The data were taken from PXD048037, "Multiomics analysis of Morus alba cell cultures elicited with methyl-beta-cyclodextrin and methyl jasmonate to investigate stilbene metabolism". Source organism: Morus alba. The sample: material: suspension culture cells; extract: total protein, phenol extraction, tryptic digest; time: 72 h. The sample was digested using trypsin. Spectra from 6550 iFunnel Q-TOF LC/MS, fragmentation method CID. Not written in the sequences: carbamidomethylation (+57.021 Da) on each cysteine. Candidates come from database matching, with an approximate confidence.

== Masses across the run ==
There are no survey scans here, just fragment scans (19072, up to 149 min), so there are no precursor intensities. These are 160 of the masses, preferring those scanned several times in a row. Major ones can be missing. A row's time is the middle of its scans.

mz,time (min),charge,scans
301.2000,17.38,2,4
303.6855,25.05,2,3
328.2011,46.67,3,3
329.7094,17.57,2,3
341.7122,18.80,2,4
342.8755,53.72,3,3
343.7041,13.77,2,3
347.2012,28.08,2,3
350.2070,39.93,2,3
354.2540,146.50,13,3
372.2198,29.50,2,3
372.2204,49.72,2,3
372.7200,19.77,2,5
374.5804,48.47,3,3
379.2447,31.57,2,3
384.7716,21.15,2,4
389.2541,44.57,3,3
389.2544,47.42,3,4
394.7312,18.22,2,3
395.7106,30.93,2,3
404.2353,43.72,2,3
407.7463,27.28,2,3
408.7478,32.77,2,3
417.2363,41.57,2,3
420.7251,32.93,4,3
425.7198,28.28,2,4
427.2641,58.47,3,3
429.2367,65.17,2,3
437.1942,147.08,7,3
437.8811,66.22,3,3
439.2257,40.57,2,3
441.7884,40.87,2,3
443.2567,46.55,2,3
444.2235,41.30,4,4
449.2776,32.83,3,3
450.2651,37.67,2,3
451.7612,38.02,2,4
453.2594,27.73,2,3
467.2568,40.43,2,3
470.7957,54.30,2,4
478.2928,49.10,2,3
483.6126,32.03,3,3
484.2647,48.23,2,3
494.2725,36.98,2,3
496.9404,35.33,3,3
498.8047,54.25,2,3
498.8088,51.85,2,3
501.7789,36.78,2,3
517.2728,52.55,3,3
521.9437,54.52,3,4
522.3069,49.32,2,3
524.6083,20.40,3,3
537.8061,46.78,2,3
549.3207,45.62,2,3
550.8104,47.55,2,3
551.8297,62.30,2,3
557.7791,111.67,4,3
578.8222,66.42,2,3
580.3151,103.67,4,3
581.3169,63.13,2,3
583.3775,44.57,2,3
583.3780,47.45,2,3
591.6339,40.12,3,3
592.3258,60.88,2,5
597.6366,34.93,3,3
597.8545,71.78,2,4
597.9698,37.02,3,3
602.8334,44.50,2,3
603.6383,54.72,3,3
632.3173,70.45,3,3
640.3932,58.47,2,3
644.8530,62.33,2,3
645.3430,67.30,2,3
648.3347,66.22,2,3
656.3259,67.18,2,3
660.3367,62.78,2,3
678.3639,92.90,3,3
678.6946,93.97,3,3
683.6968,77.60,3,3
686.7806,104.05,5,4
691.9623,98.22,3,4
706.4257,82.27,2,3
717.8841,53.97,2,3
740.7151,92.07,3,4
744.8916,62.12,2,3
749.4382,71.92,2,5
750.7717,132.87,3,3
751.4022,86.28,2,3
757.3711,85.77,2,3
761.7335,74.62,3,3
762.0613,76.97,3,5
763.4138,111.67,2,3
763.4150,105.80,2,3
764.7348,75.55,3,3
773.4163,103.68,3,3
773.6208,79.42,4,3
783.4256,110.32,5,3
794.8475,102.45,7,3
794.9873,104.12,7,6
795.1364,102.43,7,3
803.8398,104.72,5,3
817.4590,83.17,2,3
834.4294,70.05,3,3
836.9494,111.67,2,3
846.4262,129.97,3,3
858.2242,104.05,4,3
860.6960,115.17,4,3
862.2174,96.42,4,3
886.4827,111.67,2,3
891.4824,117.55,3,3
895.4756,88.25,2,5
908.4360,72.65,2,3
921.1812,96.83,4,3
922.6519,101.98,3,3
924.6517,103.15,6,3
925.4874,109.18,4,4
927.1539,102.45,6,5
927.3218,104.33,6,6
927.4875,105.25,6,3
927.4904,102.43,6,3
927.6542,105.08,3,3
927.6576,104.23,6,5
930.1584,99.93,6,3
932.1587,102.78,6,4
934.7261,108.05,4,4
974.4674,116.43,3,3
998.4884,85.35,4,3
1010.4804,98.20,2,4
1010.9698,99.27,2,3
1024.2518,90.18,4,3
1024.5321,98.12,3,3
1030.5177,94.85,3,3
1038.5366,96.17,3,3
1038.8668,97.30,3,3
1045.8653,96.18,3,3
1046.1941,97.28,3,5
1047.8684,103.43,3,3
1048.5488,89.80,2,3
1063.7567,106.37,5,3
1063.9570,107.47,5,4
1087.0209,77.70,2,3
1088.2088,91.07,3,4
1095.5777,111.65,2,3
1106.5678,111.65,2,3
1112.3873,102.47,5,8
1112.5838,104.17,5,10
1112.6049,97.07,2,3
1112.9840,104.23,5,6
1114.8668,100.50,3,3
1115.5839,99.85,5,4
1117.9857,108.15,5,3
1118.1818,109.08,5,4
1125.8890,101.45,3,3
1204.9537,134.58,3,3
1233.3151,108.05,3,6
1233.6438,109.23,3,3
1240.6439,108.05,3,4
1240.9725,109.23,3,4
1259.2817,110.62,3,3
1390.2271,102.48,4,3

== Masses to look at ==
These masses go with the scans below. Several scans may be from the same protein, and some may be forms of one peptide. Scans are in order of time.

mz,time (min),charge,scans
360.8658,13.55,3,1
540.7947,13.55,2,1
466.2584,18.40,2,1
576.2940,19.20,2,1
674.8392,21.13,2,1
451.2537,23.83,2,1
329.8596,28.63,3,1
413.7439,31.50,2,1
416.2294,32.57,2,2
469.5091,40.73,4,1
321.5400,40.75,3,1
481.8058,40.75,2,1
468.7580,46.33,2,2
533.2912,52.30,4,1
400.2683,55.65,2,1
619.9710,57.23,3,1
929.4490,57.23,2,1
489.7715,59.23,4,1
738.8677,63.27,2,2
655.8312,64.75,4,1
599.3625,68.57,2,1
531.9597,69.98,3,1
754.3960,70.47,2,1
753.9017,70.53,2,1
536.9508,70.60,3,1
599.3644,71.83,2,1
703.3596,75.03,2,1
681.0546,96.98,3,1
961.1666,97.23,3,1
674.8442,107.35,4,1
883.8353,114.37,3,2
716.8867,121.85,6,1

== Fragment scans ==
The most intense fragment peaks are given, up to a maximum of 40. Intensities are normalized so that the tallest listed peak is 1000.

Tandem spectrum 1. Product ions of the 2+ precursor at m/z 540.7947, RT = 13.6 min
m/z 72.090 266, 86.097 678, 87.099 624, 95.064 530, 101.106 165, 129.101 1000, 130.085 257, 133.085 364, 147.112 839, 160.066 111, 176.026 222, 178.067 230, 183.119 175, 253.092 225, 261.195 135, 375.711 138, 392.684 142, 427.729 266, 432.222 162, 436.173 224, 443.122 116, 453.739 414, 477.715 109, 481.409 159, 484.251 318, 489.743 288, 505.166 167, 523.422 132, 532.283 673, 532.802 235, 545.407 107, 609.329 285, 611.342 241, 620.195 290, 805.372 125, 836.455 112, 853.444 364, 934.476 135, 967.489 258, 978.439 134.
Peptide call: LNNQHDVLK, 0.98
Source protein: Ankyrin repeat domain-containing protein 2 (L484_013768, W9QLS3, Morus notabilis)
Peak annotations:
129.10: y1-H2O
147.11: y1
86.10: immonium L/I
532.28: parent-NH3++
853.44: y7
484.25: y8++
967.49: y8
130.09: y1-NH3
611.34: y5
101.11: immonium K
934.48: b8

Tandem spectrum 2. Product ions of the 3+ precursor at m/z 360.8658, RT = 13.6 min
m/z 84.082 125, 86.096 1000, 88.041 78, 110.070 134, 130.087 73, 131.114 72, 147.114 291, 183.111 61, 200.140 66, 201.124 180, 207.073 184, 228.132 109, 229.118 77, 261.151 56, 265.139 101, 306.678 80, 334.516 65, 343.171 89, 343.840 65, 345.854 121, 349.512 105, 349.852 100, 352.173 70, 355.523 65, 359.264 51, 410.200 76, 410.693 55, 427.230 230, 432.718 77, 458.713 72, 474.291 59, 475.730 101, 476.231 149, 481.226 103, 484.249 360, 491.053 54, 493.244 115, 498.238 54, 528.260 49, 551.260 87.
Peptide call: LNNQHDVLK, 0.99
Source protein: Ankyrin repeat domain-containing protein 2 (L484_013768, W9QLS3, Morus notabilis)
Peak annotations:
86.10: immonium L/I
484.25: y8++
147.11: y1
427.23: y7++
110.07: immonium H
84.08: immonium K-NH3
228.13: b2
475.73: y8-NH3++
130.09: y1-NH3
200.14: a2
474.29: y4
359.26: y3

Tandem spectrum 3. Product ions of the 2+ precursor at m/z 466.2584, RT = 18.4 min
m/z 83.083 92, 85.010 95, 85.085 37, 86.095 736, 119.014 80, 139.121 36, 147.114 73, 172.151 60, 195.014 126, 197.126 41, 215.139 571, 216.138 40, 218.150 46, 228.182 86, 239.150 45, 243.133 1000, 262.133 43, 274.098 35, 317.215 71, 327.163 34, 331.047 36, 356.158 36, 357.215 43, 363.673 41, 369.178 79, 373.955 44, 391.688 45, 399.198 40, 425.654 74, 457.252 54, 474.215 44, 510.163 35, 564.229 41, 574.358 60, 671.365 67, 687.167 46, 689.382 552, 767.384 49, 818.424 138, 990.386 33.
Peptide call: LEDGTVVAK, 0.99
Source protein: peptidylprolyl isomerase (L484_015821, W9RDP0, Morus notabilis)
Peak annotations:
243.13: b2
86.10: immonium L/I
215.14: a2
689.38: y7
818.42: y8
147.11: y1
317.22: y3
671.37: y7-H2O
574.36: y6
457.25: parent-H2O++
767.38: b8-H2O
218.15: y2
357.22: GTVV internal

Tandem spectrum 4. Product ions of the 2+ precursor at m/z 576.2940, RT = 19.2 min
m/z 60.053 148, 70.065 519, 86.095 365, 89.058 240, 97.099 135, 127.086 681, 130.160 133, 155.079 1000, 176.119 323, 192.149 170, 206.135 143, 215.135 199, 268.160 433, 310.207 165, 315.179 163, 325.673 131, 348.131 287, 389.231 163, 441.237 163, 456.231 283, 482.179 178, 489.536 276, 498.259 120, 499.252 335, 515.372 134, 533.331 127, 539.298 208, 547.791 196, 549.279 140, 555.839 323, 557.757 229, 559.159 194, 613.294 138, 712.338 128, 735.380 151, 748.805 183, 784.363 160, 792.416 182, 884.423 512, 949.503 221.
Peptide call: GPITDEVHQR, 0.98
Source protein: Lysosomal alpha-mannosidase (L484_008686, W9R0K3, Morus notabilis)
Peak annotations:
155.08: b2
127.09: a2
70.07: immonium P
884.42: y7
268.16: b3
86.10: immonium L/I
499.25: y8++
539.30: y4
547.79: y9++
613.29: b6
325.67: y5-H2O++
712.34: b7

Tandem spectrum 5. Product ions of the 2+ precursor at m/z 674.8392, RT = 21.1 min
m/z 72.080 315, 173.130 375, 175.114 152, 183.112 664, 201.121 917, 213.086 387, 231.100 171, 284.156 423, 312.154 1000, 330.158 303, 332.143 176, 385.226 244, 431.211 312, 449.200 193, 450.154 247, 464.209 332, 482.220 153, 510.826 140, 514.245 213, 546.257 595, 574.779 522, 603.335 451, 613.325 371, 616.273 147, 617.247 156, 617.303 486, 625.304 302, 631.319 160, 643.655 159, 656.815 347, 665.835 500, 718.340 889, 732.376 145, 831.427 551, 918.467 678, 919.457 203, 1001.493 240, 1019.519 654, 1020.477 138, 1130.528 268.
Peptide call: VTETSLTANQER, 0.99
Source protein: Lysosomal alpha-mannosidase (L484_008686, W9R0K3, Morus notabilis)
Peak annotations:
312.15: b3-H2O
201.12: b2
718.34: y6
918.47: y8
183.11: b2-H2O
1019.52: y9
546.26: y4
831.43: y7
574.78: y10++
665.84: parent-H2O++
617.30: y5
603.34: a6
173.13: a2
613.33: b6-H2O
72.08: immonium V
431.21: b4
625.30: y11++
1130.53: y10-H2O
1001.49: y9-H2O
332.14: TET internal
631.32: b6
732.38: b7

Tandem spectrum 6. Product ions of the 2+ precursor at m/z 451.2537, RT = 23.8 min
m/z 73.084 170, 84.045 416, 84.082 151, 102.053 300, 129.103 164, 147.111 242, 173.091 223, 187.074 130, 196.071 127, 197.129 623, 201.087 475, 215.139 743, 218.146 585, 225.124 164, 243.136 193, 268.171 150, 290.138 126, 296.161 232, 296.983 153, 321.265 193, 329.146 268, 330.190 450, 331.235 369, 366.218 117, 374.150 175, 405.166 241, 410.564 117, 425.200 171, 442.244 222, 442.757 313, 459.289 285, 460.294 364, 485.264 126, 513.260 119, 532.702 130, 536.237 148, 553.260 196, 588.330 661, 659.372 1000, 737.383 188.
Peptide call: ELAEQIAK, 0.99
Source protein: Ankyrin repeat domain-containing protein 2 (L484_013768, W9QLS3, Morus notabilis)
Peak annotations:
659.37: y6
215.14: a2
588.33: y5
218.15: y2
201.09: AE internal
330.19: y6++
84.05: immonium E-H2O
331.24: y3
102.05: a1
459.29: y4
329.15: AEQ internal
147.11: y1
296.16: b3-H2O
173.09: AE-CO internal
442.24: parent-H2O++
553.26: b5-H2O
243.14: b2
737.38: b7-H2O
425.20: b4-H2O
129.10: y1-H2O
225.12: b2-H2O
84.08: immonium K-NH3

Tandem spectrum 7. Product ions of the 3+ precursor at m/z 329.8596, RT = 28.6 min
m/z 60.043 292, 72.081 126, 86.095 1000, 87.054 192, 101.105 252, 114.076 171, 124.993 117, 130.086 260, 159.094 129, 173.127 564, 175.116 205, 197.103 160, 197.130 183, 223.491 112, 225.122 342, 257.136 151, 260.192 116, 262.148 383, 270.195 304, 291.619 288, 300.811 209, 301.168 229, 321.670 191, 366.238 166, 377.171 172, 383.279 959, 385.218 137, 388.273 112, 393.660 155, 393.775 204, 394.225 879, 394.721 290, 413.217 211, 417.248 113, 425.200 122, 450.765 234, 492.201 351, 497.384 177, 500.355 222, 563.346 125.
Peptide call: RLLLDDSR, 0.99
Source protein: Lysosomal alpha-mannosidase (L484_008686, W9R0K3, Morus notabilis)
Peak annotations:
86.10: immonium L/I
383.28: b3
262.15: y2
492.20: y4
270.20: b2
60.04: immonium S
175.12: y1
377.17: y3

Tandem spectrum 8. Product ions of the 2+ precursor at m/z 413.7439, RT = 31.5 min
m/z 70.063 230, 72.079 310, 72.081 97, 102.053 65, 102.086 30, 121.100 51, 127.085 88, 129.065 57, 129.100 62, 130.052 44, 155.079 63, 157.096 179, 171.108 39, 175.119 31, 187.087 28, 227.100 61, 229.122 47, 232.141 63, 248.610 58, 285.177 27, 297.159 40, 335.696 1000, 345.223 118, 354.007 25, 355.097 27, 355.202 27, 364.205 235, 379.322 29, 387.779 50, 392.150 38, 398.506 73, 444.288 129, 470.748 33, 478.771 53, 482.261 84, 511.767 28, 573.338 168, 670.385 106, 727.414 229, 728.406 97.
Peptide call: VGPEVLGR, 0.99
Source protein: Chaperonin CPN60-2 (L484_015157, W9SB24, Morus notabilis)
Peak annotations:
335.70: y6++
364.21: y7++
70.06: immonium P
727.41: y7
157.10: b2
573.34: y5
444.29: y4
345.22: y3
670.39: y6
72.08: immonium V
482.26: b5
232.14: y2
129.10: a2
227.10: PE internal
175.12: y1
355.20: y7-H2O++

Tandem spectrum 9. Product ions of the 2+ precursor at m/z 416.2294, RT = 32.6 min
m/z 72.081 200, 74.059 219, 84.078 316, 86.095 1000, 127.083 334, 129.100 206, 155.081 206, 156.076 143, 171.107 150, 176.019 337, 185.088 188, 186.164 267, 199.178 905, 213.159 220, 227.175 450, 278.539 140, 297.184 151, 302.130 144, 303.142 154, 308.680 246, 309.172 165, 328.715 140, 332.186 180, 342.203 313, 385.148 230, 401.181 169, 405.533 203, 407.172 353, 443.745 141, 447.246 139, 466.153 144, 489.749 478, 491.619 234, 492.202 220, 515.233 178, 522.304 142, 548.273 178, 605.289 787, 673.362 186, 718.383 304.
Peptide call: LLLDDSR, 0.80
Source protein: Lysosomal alpha-mannosidase (L484_008686, W9R0K3, Morus notabilis), if the peptide is right
Peak annotations:
86.10: immonium L/I
199.18: a2
605.29: y5
227.18: b2
342.20: LLD internal
718.38: y6
492.20: y4
303.14: y5++

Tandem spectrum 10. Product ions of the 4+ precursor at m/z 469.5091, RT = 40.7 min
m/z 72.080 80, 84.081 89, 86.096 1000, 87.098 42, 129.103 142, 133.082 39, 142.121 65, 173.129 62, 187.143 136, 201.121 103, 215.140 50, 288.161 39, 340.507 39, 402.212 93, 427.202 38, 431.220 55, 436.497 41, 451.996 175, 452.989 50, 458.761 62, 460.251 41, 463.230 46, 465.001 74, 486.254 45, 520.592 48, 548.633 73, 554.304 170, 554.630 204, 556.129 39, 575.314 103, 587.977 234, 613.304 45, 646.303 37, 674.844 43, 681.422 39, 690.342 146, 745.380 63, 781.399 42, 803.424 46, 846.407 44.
Peptide call: VTISKDDTVILDGAGDKK, 0.90
Source protein: a variant or close relative of Chaperonin CPN60-2 (L484_015157, W9SB24, Morus notabilis)
Peak annotations:
86.10: immonium L/I
690.34: y7
129.10: y1-H2O
187.14: TI-CO internal
575.31: y6
201.12: b2
402.21: y8++
84.08: immonium K-NH3
72.08: immonium V
465.00: parent-H2O++++
173.13: a2
458.76: y9++
215.14: TI internal
803.42: y8
781.40: y15++
87.10: immonium L/I M+1
288.16: y6++

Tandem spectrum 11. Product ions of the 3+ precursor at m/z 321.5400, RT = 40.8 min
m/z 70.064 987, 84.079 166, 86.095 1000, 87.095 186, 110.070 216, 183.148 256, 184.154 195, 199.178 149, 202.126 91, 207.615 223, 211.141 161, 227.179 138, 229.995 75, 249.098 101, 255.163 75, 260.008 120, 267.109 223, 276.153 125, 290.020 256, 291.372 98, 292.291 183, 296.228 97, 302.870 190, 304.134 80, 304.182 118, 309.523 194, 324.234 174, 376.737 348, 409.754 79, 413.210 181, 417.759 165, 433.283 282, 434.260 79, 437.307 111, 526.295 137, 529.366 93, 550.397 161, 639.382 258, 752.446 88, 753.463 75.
Peptide call: PLILIHEK, 0.98
Source protein: Chaperonin CPN60-2 (L484_015157, W9SB24, Morus notabilis)
Peak annotations:
86.10: immonium L/I
70.06: immonium P
376.74: y6++
433.28: y7++
639.38: y5
183.15: a2
267.11: HE internal
110.07: immonium H
413.21: y3
324.23: b3
211.14: b2
550.40: b5
526.30: y4
276.15: y2
437.31: b4
249.10: HE-H2O internal
296.23: a3

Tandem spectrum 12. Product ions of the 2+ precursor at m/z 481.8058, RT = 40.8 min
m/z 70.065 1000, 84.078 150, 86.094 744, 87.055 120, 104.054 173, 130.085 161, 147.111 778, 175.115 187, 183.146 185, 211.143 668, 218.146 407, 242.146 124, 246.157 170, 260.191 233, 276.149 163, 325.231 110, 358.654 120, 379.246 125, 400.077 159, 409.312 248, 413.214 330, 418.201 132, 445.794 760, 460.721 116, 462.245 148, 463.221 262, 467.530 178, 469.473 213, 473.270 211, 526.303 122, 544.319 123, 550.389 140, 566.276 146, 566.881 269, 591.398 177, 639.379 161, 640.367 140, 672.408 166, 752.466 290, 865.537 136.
Same neutral mass as scan 11, at another charge and at about the same time. The peaks in common include that scan's b2, b5, y3, y4 and y5.
Peptide call: PLILIHEK, 0.99
Source protein: Chaperonin CPN60-2 (L484_015157, W9SB24, Morus notabilis)
Peak annotations:
70.07: immonium P
147.11: y1
86.09: immonium L/I
211.14: b2
413.21: y3
752.47: y6
183.15: a2
639.38: y5
130.09: y1-NH3
550.39: b5
865.54: y7
526.30: y4

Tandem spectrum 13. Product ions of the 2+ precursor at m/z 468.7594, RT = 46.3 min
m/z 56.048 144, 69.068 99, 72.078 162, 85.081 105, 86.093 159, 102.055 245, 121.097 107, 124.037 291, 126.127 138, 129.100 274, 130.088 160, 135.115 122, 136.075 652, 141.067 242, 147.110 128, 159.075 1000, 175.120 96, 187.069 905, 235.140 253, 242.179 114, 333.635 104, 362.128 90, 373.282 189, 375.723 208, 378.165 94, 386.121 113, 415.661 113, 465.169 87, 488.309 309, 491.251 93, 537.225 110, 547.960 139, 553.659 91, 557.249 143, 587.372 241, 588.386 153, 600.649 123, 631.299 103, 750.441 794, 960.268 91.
Peptide call: GEYVDLIK, 0.90
Source protein: Chaperonin CPN60-2 (L484_015157, W9SB24, Morus notabilis)
Peak annotations:
159.08: a2
187.07: b2
750.44: y6
136.08: immonium Y
488.31: y4
102.06: immonium E
587.37: y5
375.72: y6++
373.28: y3
72.08: immonium V
130.09: y1-NH3
378.17: YVD internal
491.25: YVDL internal

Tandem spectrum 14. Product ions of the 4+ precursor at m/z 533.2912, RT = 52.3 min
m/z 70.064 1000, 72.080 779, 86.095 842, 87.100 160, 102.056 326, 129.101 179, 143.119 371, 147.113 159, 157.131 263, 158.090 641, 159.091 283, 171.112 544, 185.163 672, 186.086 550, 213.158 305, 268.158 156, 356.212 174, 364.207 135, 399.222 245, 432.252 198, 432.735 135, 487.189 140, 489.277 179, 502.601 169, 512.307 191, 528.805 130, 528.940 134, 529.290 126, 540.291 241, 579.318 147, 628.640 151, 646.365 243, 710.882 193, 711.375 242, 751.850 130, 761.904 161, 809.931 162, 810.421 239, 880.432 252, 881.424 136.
Peptide call: VIGIEPTESNILSGGKPGPHK, 0.90
Source protein: Cysteine synthase (L484_020384, W9RQQ6, Morus notabilis)
Peak annotations:
70.06: immonium P
86.10: immonium L/I
72.08: immonium V
185.16: a2
171.11: IG internal
143.12: IG-CO internal
102.06: immonium E
213.16: b2
646.37: y13++
540.29: y16+++
710.88: y14++
512.31: b5
129.10: y1-H2O
489.28: y10++
809.93: y16++
87.10: immonium L/I M+1
147.11: y1
268.16: y5++
432.74: y9++

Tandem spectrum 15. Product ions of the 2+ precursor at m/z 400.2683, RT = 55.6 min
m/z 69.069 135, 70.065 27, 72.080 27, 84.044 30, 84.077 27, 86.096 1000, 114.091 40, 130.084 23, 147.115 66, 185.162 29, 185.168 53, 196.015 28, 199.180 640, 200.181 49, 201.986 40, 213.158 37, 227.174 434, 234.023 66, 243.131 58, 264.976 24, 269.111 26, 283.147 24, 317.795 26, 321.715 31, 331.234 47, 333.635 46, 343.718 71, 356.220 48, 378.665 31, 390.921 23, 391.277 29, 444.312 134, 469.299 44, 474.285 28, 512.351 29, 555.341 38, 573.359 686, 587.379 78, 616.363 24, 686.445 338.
Peptide call: ILELALK, 0.98
Source protein: Chaperonin CPN60-2 (L484_015157, W9SB24, Morus notabilis)
Peak annotations:
86.10: immonium L/I
573.36: y5
199.18: a2
227.17: b2
686.45: y6
444.31: y4
147.12: y1
243.13: LE internal
356.22: b3
331.23: y3
469.30: b4
555.34: y5-H2O
84.04: immonium E-H2O
130.08: y1-NH3

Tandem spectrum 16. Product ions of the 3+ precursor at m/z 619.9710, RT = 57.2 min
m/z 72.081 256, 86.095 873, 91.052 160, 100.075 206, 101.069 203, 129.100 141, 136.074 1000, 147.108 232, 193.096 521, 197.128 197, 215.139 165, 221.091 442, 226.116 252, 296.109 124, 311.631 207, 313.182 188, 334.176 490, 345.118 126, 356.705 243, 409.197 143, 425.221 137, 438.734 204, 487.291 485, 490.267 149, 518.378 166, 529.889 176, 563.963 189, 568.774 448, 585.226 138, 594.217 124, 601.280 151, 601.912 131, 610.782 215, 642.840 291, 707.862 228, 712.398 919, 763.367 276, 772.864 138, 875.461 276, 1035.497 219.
Peptide call: GYIVGMTTCYPQPGSVK, 0.99
Source protein: Stress up-regulated Nod 19 protein (L484_011611, W9RZ49, Morus notabilis)
Peak annotations:
136.07: immonium Y
712.40: y7
86.10: immonium L/I
193.10: a2
334.18: b3
487.29: y5
568.77: y10++
221.09: b2
875.46: y8
72.08: immonium V
226.12: PQ internal
356.71: y7++
1035.50: y9
610.78: y11-NH3++
490.27: b5

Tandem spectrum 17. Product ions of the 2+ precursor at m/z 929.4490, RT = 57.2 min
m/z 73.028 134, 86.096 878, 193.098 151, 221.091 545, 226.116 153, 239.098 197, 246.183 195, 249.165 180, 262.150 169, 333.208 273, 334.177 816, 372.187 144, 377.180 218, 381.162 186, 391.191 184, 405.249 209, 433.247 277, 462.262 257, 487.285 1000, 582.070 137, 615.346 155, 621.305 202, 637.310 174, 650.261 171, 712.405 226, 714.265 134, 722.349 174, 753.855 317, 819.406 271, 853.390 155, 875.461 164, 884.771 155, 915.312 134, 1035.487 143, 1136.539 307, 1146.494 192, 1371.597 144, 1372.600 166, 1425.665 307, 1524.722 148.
The same neutral mass as scan 16, at another charge and at about the same time. The peaks in common include scan 16's b2, b3, y5, y7, y8 and y9.
Peptide call: GYIVGMTTCYPQPGSVK, 0.99
Source protein: Stress up-regulated Nod 19 protein (L484_011611, W9RZ49, Morus notabilis)
Peak annotations:
487.29: y5
86.10: immonium L/I
334.18: b3
221.09: b2
753.86: y14-H2O++
1425.67: y13
1136.54: y10
433.25: b4
333.21: y3
819.41: y15++
712.41: y7
405.25: a4
621.31: b6
246.18: y2
1146.49: b10
722.35: b7
1372.60: b12 M+1
875.46: y8
615.35: y6
193.10: a2
1524.72: y14
1371.60: b12
1035.49: y9

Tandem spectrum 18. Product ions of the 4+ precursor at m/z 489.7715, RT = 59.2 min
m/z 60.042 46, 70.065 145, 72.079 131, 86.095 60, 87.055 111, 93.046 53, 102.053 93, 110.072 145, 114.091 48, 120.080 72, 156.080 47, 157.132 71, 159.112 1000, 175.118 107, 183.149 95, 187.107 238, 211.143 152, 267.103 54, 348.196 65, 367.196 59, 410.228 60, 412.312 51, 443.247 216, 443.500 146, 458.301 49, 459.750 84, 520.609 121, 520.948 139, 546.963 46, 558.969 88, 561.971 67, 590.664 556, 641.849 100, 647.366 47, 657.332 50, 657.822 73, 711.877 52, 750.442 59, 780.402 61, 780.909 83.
Peptide call: SVPLHEVYLHHWALVR, 0.90
Source protein: Stress up-regulated Nod 19 protein (L484_011611, W9RZ49, Morus notabilis)
Peak annotations:
159.11: a2
590.66: y14+++
187.11: b2
211.14: PL internal
70.07: immonium P
110.07: immonium H
520.95: y12+++ M+1
72.08: immonium V
520.61: y12+++
175.12: y1
183.15: PL-CO internal
102.05: immonium E
459.75: y7++
780.91: y12++ M+1
780.40: y12++
86.10: immonium L/I
711.88: y11++
458.30: y4
647.37: y10++

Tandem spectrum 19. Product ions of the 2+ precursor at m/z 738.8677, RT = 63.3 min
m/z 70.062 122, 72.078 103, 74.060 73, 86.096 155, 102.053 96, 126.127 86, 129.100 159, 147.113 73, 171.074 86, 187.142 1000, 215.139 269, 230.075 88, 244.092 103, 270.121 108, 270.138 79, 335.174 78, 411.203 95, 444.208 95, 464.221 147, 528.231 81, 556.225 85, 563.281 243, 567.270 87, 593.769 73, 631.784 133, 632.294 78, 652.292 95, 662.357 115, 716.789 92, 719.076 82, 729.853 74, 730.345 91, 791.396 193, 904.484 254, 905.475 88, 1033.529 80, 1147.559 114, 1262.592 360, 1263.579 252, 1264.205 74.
Peptide call: TLDNELEVVEGMK, 0.99
Source protein: Chaperonin CPN60-2 (L484_015157, W9SB24, Morus notabilis)
Peak annotations:
187.14: a2
1262.59: y11
215.14: b2
904.48: y8
563.28: y5
791.40: y7
86.10: immonium L/I
464.22: y4
662.36: y6
1147.56: y10
244.09: NE internal
72.08: immonium V
444.21: b4
730.35: parent-NH3++
230.08: DN internal
556.23: b5-NH3
1033.53: y9
335.17: y3
729.85: parent-H2O++
147.11: y1
74.06: a1

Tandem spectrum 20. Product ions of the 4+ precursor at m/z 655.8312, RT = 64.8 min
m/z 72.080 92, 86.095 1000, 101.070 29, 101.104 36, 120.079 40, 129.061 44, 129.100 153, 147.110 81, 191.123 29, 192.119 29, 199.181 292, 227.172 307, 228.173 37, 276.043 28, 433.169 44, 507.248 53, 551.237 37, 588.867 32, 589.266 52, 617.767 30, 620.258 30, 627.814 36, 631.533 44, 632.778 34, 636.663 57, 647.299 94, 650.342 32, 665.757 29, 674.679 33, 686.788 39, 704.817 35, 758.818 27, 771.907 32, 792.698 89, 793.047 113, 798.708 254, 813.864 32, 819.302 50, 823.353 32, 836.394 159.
Peptide call: not identified

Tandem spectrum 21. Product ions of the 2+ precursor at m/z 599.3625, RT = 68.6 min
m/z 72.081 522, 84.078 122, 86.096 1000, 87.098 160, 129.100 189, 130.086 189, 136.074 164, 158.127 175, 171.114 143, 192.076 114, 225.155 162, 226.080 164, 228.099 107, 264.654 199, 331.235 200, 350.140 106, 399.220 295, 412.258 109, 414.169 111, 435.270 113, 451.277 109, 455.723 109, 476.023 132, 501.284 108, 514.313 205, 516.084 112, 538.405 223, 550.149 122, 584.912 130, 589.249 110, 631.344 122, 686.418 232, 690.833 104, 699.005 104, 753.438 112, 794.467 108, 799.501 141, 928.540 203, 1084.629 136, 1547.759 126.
Peptide call: IGVQ[Deamidated]IIQNALK, 0.85; else IGVQ[Deamidated]IIQNAIK, 0.15
I/L variants: identical fragment masses.
Source protein: Chaperonin CPN60-2 (L484_015157, W9SB24, Morus notabilis)
Peak annotations, assuming the first:
86.10: immonium L/I
72.08: immonium V
399.22: b4
686.42: y6
514.31: y9++
928.54: y8
331.24: y3
130.09: y1-NH3
87.10: immonium L/I M+1
171.11: b2
799.50: y7
1084.63: y10
753.44: b7

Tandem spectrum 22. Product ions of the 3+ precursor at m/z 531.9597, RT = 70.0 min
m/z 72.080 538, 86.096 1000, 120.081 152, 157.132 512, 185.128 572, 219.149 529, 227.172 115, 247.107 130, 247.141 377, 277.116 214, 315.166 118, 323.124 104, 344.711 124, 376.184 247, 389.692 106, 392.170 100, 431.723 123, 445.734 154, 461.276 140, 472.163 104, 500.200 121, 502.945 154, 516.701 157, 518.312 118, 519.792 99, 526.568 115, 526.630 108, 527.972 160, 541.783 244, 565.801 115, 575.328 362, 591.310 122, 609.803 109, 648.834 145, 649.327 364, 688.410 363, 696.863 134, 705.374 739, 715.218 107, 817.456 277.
Peptide call: none found
Part of the spectrum fits: VFEIGPVFR, 2+, precursor 532.30. Ions: b3 376.18, y4 518.31, y5 575.33, y6 688.41, y7 817.46

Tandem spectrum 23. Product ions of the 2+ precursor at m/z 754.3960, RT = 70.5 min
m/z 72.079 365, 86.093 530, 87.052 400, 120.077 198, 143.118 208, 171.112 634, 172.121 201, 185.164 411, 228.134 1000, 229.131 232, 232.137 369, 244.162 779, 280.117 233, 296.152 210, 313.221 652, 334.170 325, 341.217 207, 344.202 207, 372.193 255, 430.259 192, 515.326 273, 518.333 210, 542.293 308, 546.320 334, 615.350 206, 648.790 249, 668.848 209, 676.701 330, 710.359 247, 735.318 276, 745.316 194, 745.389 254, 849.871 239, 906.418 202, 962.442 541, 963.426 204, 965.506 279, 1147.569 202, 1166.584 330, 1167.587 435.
Peptide call: VAGINSGFFELQPK selected as M+1, 0.45
Source protein: Phenylalanine ammonia-lyase (PAL, A0A068CAA9, Morus alba), if the peptide is right
Peak annotations:
228.13: b3
244.16: y2
313.22: a4
171.11: b2
1167.59: y10 M+1
72.08: immonium V
1166.58: y10
542.29: b6
965.51: y8
745.39: parent-NH3++
668.85: y12++
143.12: a2
341.22: b4

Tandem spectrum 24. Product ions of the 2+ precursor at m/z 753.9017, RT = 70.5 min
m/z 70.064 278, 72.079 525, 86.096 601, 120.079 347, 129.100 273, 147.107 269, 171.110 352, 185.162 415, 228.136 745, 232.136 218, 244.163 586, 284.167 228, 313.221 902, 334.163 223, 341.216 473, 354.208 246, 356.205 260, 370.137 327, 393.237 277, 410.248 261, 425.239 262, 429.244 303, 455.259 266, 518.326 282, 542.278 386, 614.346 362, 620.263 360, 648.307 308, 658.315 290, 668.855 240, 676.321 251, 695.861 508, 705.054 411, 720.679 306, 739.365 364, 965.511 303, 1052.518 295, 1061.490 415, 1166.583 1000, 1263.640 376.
Peptide call: VAGINSGFFELQPK, 0.99
Source protein: Phenylalanine ammonia-lyase (PAL, A0A068CAA9, Morus alba)
Peak annotations:
1166.58: y10
313.22: a4
228.14: b3
86.10: immonium L/I
244.16: y2
72.08: immonium V
695.86: y13-NH3++
341.22: b4
1263.64: b12
614.35: y5
171.11: b2
120.08: immonium F
965.51: y8
70.06: immonium P
129.10: y1-H2O
455.26: b5
668.86: y12++

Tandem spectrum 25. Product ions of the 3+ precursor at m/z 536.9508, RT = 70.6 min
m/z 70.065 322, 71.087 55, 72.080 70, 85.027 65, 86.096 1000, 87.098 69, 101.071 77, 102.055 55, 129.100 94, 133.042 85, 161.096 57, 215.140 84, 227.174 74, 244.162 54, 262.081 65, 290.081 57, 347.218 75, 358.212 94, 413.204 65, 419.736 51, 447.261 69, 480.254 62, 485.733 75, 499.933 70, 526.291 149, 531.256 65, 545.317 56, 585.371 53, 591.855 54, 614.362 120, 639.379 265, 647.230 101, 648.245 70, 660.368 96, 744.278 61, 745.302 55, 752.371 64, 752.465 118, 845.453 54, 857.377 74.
Relative to scan 11, the neutral mass is about 646.23 Da heavier. Shared peaks include scan 11's y4 and y5. Moved by the same mass: scan 11's b2 to 857.38 (b7 here).
Peptide call: CELEDPLILIHEK, 0.99
Source protein: Chaperonin CPN60-2 (L484_015157, W9SB24, Morus notabilis)
Peak annotations:
86.10: immonium L/I
70.07: immonium P
639.38: y5
526.29: y4
752.47: y6
647.23: b5
660.37: y11++
129.10: y1-H2O
133.04: a1
857.38: b7
227.17: LI internal
87.10: immonium L/I M+1
262.08: a2
744.28: b6
290.08: b2
102.06: immonium E

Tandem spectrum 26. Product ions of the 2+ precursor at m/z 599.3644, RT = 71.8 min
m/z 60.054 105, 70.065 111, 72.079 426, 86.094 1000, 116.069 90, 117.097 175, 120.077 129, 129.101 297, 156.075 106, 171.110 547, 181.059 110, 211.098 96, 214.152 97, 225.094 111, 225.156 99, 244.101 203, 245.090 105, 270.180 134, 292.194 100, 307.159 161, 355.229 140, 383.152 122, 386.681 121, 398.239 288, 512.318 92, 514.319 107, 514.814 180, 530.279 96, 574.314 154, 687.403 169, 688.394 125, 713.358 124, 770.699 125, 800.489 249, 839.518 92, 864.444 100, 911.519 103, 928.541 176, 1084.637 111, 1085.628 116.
Peptide call: IGVQIIQ[Deamidated]NALK, 0.50; else IGVQIIQN[Deamidated]ALK, 0.40; else IGVQIIQ[Deamidated]NAIK, 0.10
Source protein: Chaperonin CPN60-2 (L484_015157, W9SB24, Morus notabilis)
Peak annotations, assuming the first:
86.09: immonium L/I
171.11: b2
72.08: immonium V
129.10: y1-H2O
398.24: b4
800.49: y7
928.54: y8
687.40: y6
574.31: y5
270.18: b3
1084.64: y10
514.32: y9++
911.52: y8-NH3

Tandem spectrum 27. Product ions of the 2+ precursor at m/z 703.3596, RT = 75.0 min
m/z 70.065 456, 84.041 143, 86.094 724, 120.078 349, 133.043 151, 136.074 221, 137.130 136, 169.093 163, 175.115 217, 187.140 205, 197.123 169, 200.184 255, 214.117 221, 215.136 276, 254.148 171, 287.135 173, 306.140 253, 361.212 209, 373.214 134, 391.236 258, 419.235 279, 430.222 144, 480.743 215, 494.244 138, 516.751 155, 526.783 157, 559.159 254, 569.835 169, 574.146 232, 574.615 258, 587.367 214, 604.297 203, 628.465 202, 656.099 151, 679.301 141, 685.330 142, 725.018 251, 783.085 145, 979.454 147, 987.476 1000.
Peptide call: ITGFPVIDDDWK, 0.60
Source protein: CBS domain-containing protein CBSX1 (L484_007219, W9QU25, Morus notabilis), if the peptide is right
Peak annotations:
987.48: y8
86.09: immonium L/I
70.07: immonium P
120.08: immonium F
419.24: b4
215.14: b2
391.24: a4
254.15: b3-H2O
494.24: y8++

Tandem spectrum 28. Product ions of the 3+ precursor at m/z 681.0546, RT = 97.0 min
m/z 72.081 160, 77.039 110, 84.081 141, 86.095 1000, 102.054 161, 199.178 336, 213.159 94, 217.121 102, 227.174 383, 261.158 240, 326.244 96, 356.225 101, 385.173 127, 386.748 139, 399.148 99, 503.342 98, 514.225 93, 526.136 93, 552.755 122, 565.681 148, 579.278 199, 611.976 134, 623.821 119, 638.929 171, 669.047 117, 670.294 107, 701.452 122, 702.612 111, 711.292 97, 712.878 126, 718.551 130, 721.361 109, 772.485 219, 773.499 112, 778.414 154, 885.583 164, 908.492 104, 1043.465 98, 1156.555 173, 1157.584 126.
Peptide call: LIVAEDVESEALATLIINK, 0.90
Source protein: Chaperonin CPN60-2 (L484_015157, W9SB24, Morus notabilis)
Peak annotations:
86.10: immonium L/I
227.17: b2
199.18: a2
261.16: y2
772.49: y7
1156.56: b11
885.58: y8
102.05: immonium E
72.08: immonium V
84.08: immonium K-NH3
386.75: y7++
701.45: y6
356.23: y3-H2O
326.24: b3
213.16: IV internal

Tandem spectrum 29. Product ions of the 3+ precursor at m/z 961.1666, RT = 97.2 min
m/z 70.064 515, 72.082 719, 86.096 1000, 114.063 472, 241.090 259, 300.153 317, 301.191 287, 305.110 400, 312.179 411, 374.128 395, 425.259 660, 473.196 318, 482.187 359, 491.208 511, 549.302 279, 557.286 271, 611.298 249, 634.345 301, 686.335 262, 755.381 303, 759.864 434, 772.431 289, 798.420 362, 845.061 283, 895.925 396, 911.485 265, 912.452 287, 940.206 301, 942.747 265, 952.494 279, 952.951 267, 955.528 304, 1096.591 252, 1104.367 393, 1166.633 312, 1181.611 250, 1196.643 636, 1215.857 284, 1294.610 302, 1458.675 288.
Peptide call: [Formyl]-EFSVLVDRPVGGSSIVDGQIELMLHR, 0.40
Source protein: Lysosomal alpha-mannosidase (L484_008686, W9R0K3, Morus notabilis), if the peptide is right
Peak annotations:
86.10: immonium L/I
72.08: immonium V
425.26: y3
70.06: immonium P
491.21: b4
312.18: y2
305.11: b2
374.13: b3-H2O
798.42: y6
473.20: b4-H2O
686.34: b13++
1096.59: y9

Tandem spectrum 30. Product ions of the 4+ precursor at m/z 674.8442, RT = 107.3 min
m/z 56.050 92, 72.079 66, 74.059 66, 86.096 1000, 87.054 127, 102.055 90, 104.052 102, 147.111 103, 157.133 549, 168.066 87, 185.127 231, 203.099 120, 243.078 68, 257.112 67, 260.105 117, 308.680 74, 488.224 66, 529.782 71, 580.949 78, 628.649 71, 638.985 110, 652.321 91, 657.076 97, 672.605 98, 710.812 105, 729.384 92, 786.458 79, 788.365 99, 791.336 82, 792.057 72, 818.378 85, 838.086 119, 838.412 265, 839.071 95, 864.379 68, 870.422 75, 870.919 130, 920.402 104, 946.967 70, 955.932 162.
Peptide call: unknown

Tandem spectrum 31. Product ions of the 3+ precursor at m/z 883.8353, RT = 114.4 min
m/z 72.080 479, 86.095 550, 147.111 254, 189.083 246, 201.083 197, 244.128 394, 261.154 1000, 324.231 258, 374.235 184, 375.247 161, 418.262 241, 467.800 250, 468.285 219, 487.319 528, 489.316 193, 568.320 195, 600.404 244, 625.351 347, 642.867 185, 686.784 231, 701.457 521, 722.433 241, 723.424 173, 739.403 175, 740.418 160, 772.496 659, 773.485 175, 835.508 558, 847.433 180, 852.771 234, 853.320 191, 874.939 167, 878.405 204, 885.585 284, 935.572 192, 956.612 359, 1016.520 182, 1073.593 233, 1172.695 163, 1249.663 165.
Compared with scan 28, this peptide measures about 608.34 Da heavier. The peaks in common include scan 28's y2, y6, y7 and y8. Shifted by that mass: that scan's b2 to 835.51 (b7 here).
Peptide call: NQRPLLIVAEDVESEALATLIINK, 0.98
Source protein: Chaperonin CPN60-2 (L484_015157, W9SB24, Morus notabilis)
Peak annotations:
261.15: y2
772.50: y7
835.51: b7
86.10: immonium L/I
487.32: y4
701.46: y6
72.08: immonium V
244.13: y2-NH3
956.61: y9
625.35: b11++
885.59: y8
147.11: y1
467.80: b8++
600.40: y5
418.26: b7++
722.43: b6
1073.59: b20-NH3++
642.87: y12-NH3++
374.24: y3
1016.52: b19-H2O++
847.43: b15++
739.40: b13++
1172.70: y11

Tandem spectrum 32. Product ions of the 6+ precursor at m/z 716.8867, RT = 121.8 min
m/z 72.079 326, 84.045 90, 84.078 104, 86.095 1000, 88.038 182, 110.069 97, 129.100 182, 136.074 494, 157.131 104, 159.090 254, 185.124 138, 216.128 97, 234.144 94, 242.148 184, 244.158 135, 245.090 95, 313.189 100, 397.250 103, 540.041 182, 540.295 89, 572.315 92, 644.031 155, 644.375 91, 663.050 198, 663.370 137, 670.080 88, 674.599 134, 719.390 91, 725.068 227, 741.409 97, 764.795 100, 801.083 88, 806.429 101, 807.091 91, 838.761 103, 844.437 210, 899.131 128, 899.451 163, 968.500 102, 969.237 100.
Peptide call: no peptide assigned

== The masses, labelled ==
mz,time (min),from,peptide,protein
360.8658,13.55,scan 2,LNNQHDVLK,Ankyrin repeat domain-containing protein 2 (W9QLS3)
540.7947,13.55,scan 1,LNNQHDVLK,Ankyrin repeat domain-containing protein 2 (W9QLS3)
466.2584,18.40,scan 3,LEDGTVVAK,peptidylprolyl isomerase (W9RDP0)
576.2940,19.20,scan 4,GPITDEVHQR,Lysosomal alpha-mannosidase (W9R0K3)
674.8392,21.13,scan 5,VTETSLTANQER,Lysosomal alpha-mannosidase (W9R0K3)
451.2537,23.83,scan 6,ELAEQIAK,Ankyrin repeat domain-containing protein 2 (W9QLS3)
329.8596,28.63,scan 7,RLLLDDSR,Lysosomal alpha-mannosidase (W9R0K3)
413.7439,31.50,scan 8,VGPEVLGR,Chaperonin CPN60-2 (W9SB24)
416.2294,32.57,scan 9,LLLDDSR (uncertain),"Lysosomal alpha-mannosidase (W9R0K3), if the peptide is right"
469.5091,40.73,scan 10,VTISKDDTVILDGAGDKK,a variant or close relative of Chaperonin CPN60-2 (W9SB24)
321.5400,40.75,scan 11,PLILIHEK,Chaperonin CPN60-2 (W9SB24)
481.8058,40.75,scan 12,PLILIHEK,Chaperonin CPN60-2 (W9SB24)
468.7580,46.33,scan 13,GEYVDLIK,Chaperonin CPN60-2 (W9SB24)
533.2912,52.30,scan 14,VIGIEPTESNILSGGKPGPHK,Cysteine synthase (W9RQQ6)
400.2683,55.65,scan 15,ILELALK,Chaperonin CPN60-2 (W9SB24)
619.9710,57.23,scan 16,GYIVGMTTCYPQPGSVK,Stress up-regulated Nod 19 protein (W9RZ49)
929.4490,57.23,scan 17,GYIVGMTTCYPQPGSVK,Stress up-regulated Nod 19 protein (W9RZ49)
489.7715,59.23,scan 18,SVPLHEVYLHHWALVR,Stress up-regulated Nod 19 protein (W9RZ49)
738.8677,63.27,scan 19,TLDNELEVVEGMK,Chaperonin CPN60-2 (W9SB24)
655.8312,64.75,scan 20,unknown,-
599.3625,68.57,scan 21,IGVQ[Deamidated]IIQNALK,Chaperonin CPN60-2 (W9SB24)
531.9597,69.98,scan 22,unknown,-
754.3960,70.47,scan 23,VAGINSGFFELQPK selected as M+1 (only a guess),"PAL, if the peptide is right"
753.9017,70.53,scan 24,VAGINSGFFELQPK,PAL
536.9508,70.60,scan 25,CELEDPLILIHEK,Chaperonin CPN60-2 (W9SB24)
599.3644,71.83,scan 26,IGVQIIQ[Deamidated]NALK (site uncertain),Chaperonin CPN60-2 (W9SB24)
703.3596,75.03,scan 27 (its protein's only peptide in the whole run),ITGFPVIDDDWK (uncertain),"CBS domain-containing protein CBSX1 (W9QU25), if the peptide is right (rests on one peptide)"
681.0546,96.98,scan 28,LIVAEDVESEALATLIINK,Chaperonin CPN60-2 (W9SB24)
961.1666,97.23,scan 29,[Formyl]-EFSVLVDRPVGGSSIVDGQIELMLHR (only a guess),"Lysosomal alpha-mannosidase (W9R0K3), if the peptide is right"
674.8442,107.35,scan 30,unknown,-
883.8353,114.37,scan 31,NQRPLLIVAEDVESEALATLIINK,Chaperonin CPN60-2 (W9SB24)
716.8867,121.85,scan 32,unknown,-

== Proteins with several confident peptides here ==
- Scans 1, 2 and 6: 2 peptides of Ankyrin repeat domain-containing protein 2 (L484_013768, W9QLS3, Morus notabilis). These scans cover residues 149-156 and 414-422 of its 430 residues.
- Scans 4, 5 and 7: 3 peptides of Lysosomal alpha-mannosidase (L484_008686, W9R0K3, Morus notabilis). These scans cover residues 560-569, 693-700 and 832-843 of its 901 residues. Scans 9 and 29 may belong here too.
- Scans 8, 10, 11, 12, 13, 15, 19, 21, 25, 26, 28 and 31: 10 peptides of Chaperonin CPN60-2 (L484_015157, W9SB24, Morus notabilis) or of its close relatives.
- Scans 16, 17 and 18: 2 peptides of Stress up-regulated Nod 19 protein (L484_011611, W9RZ49, Morus notabilis). These scans cover residues 83-98 and 359-375 of its 420 residues.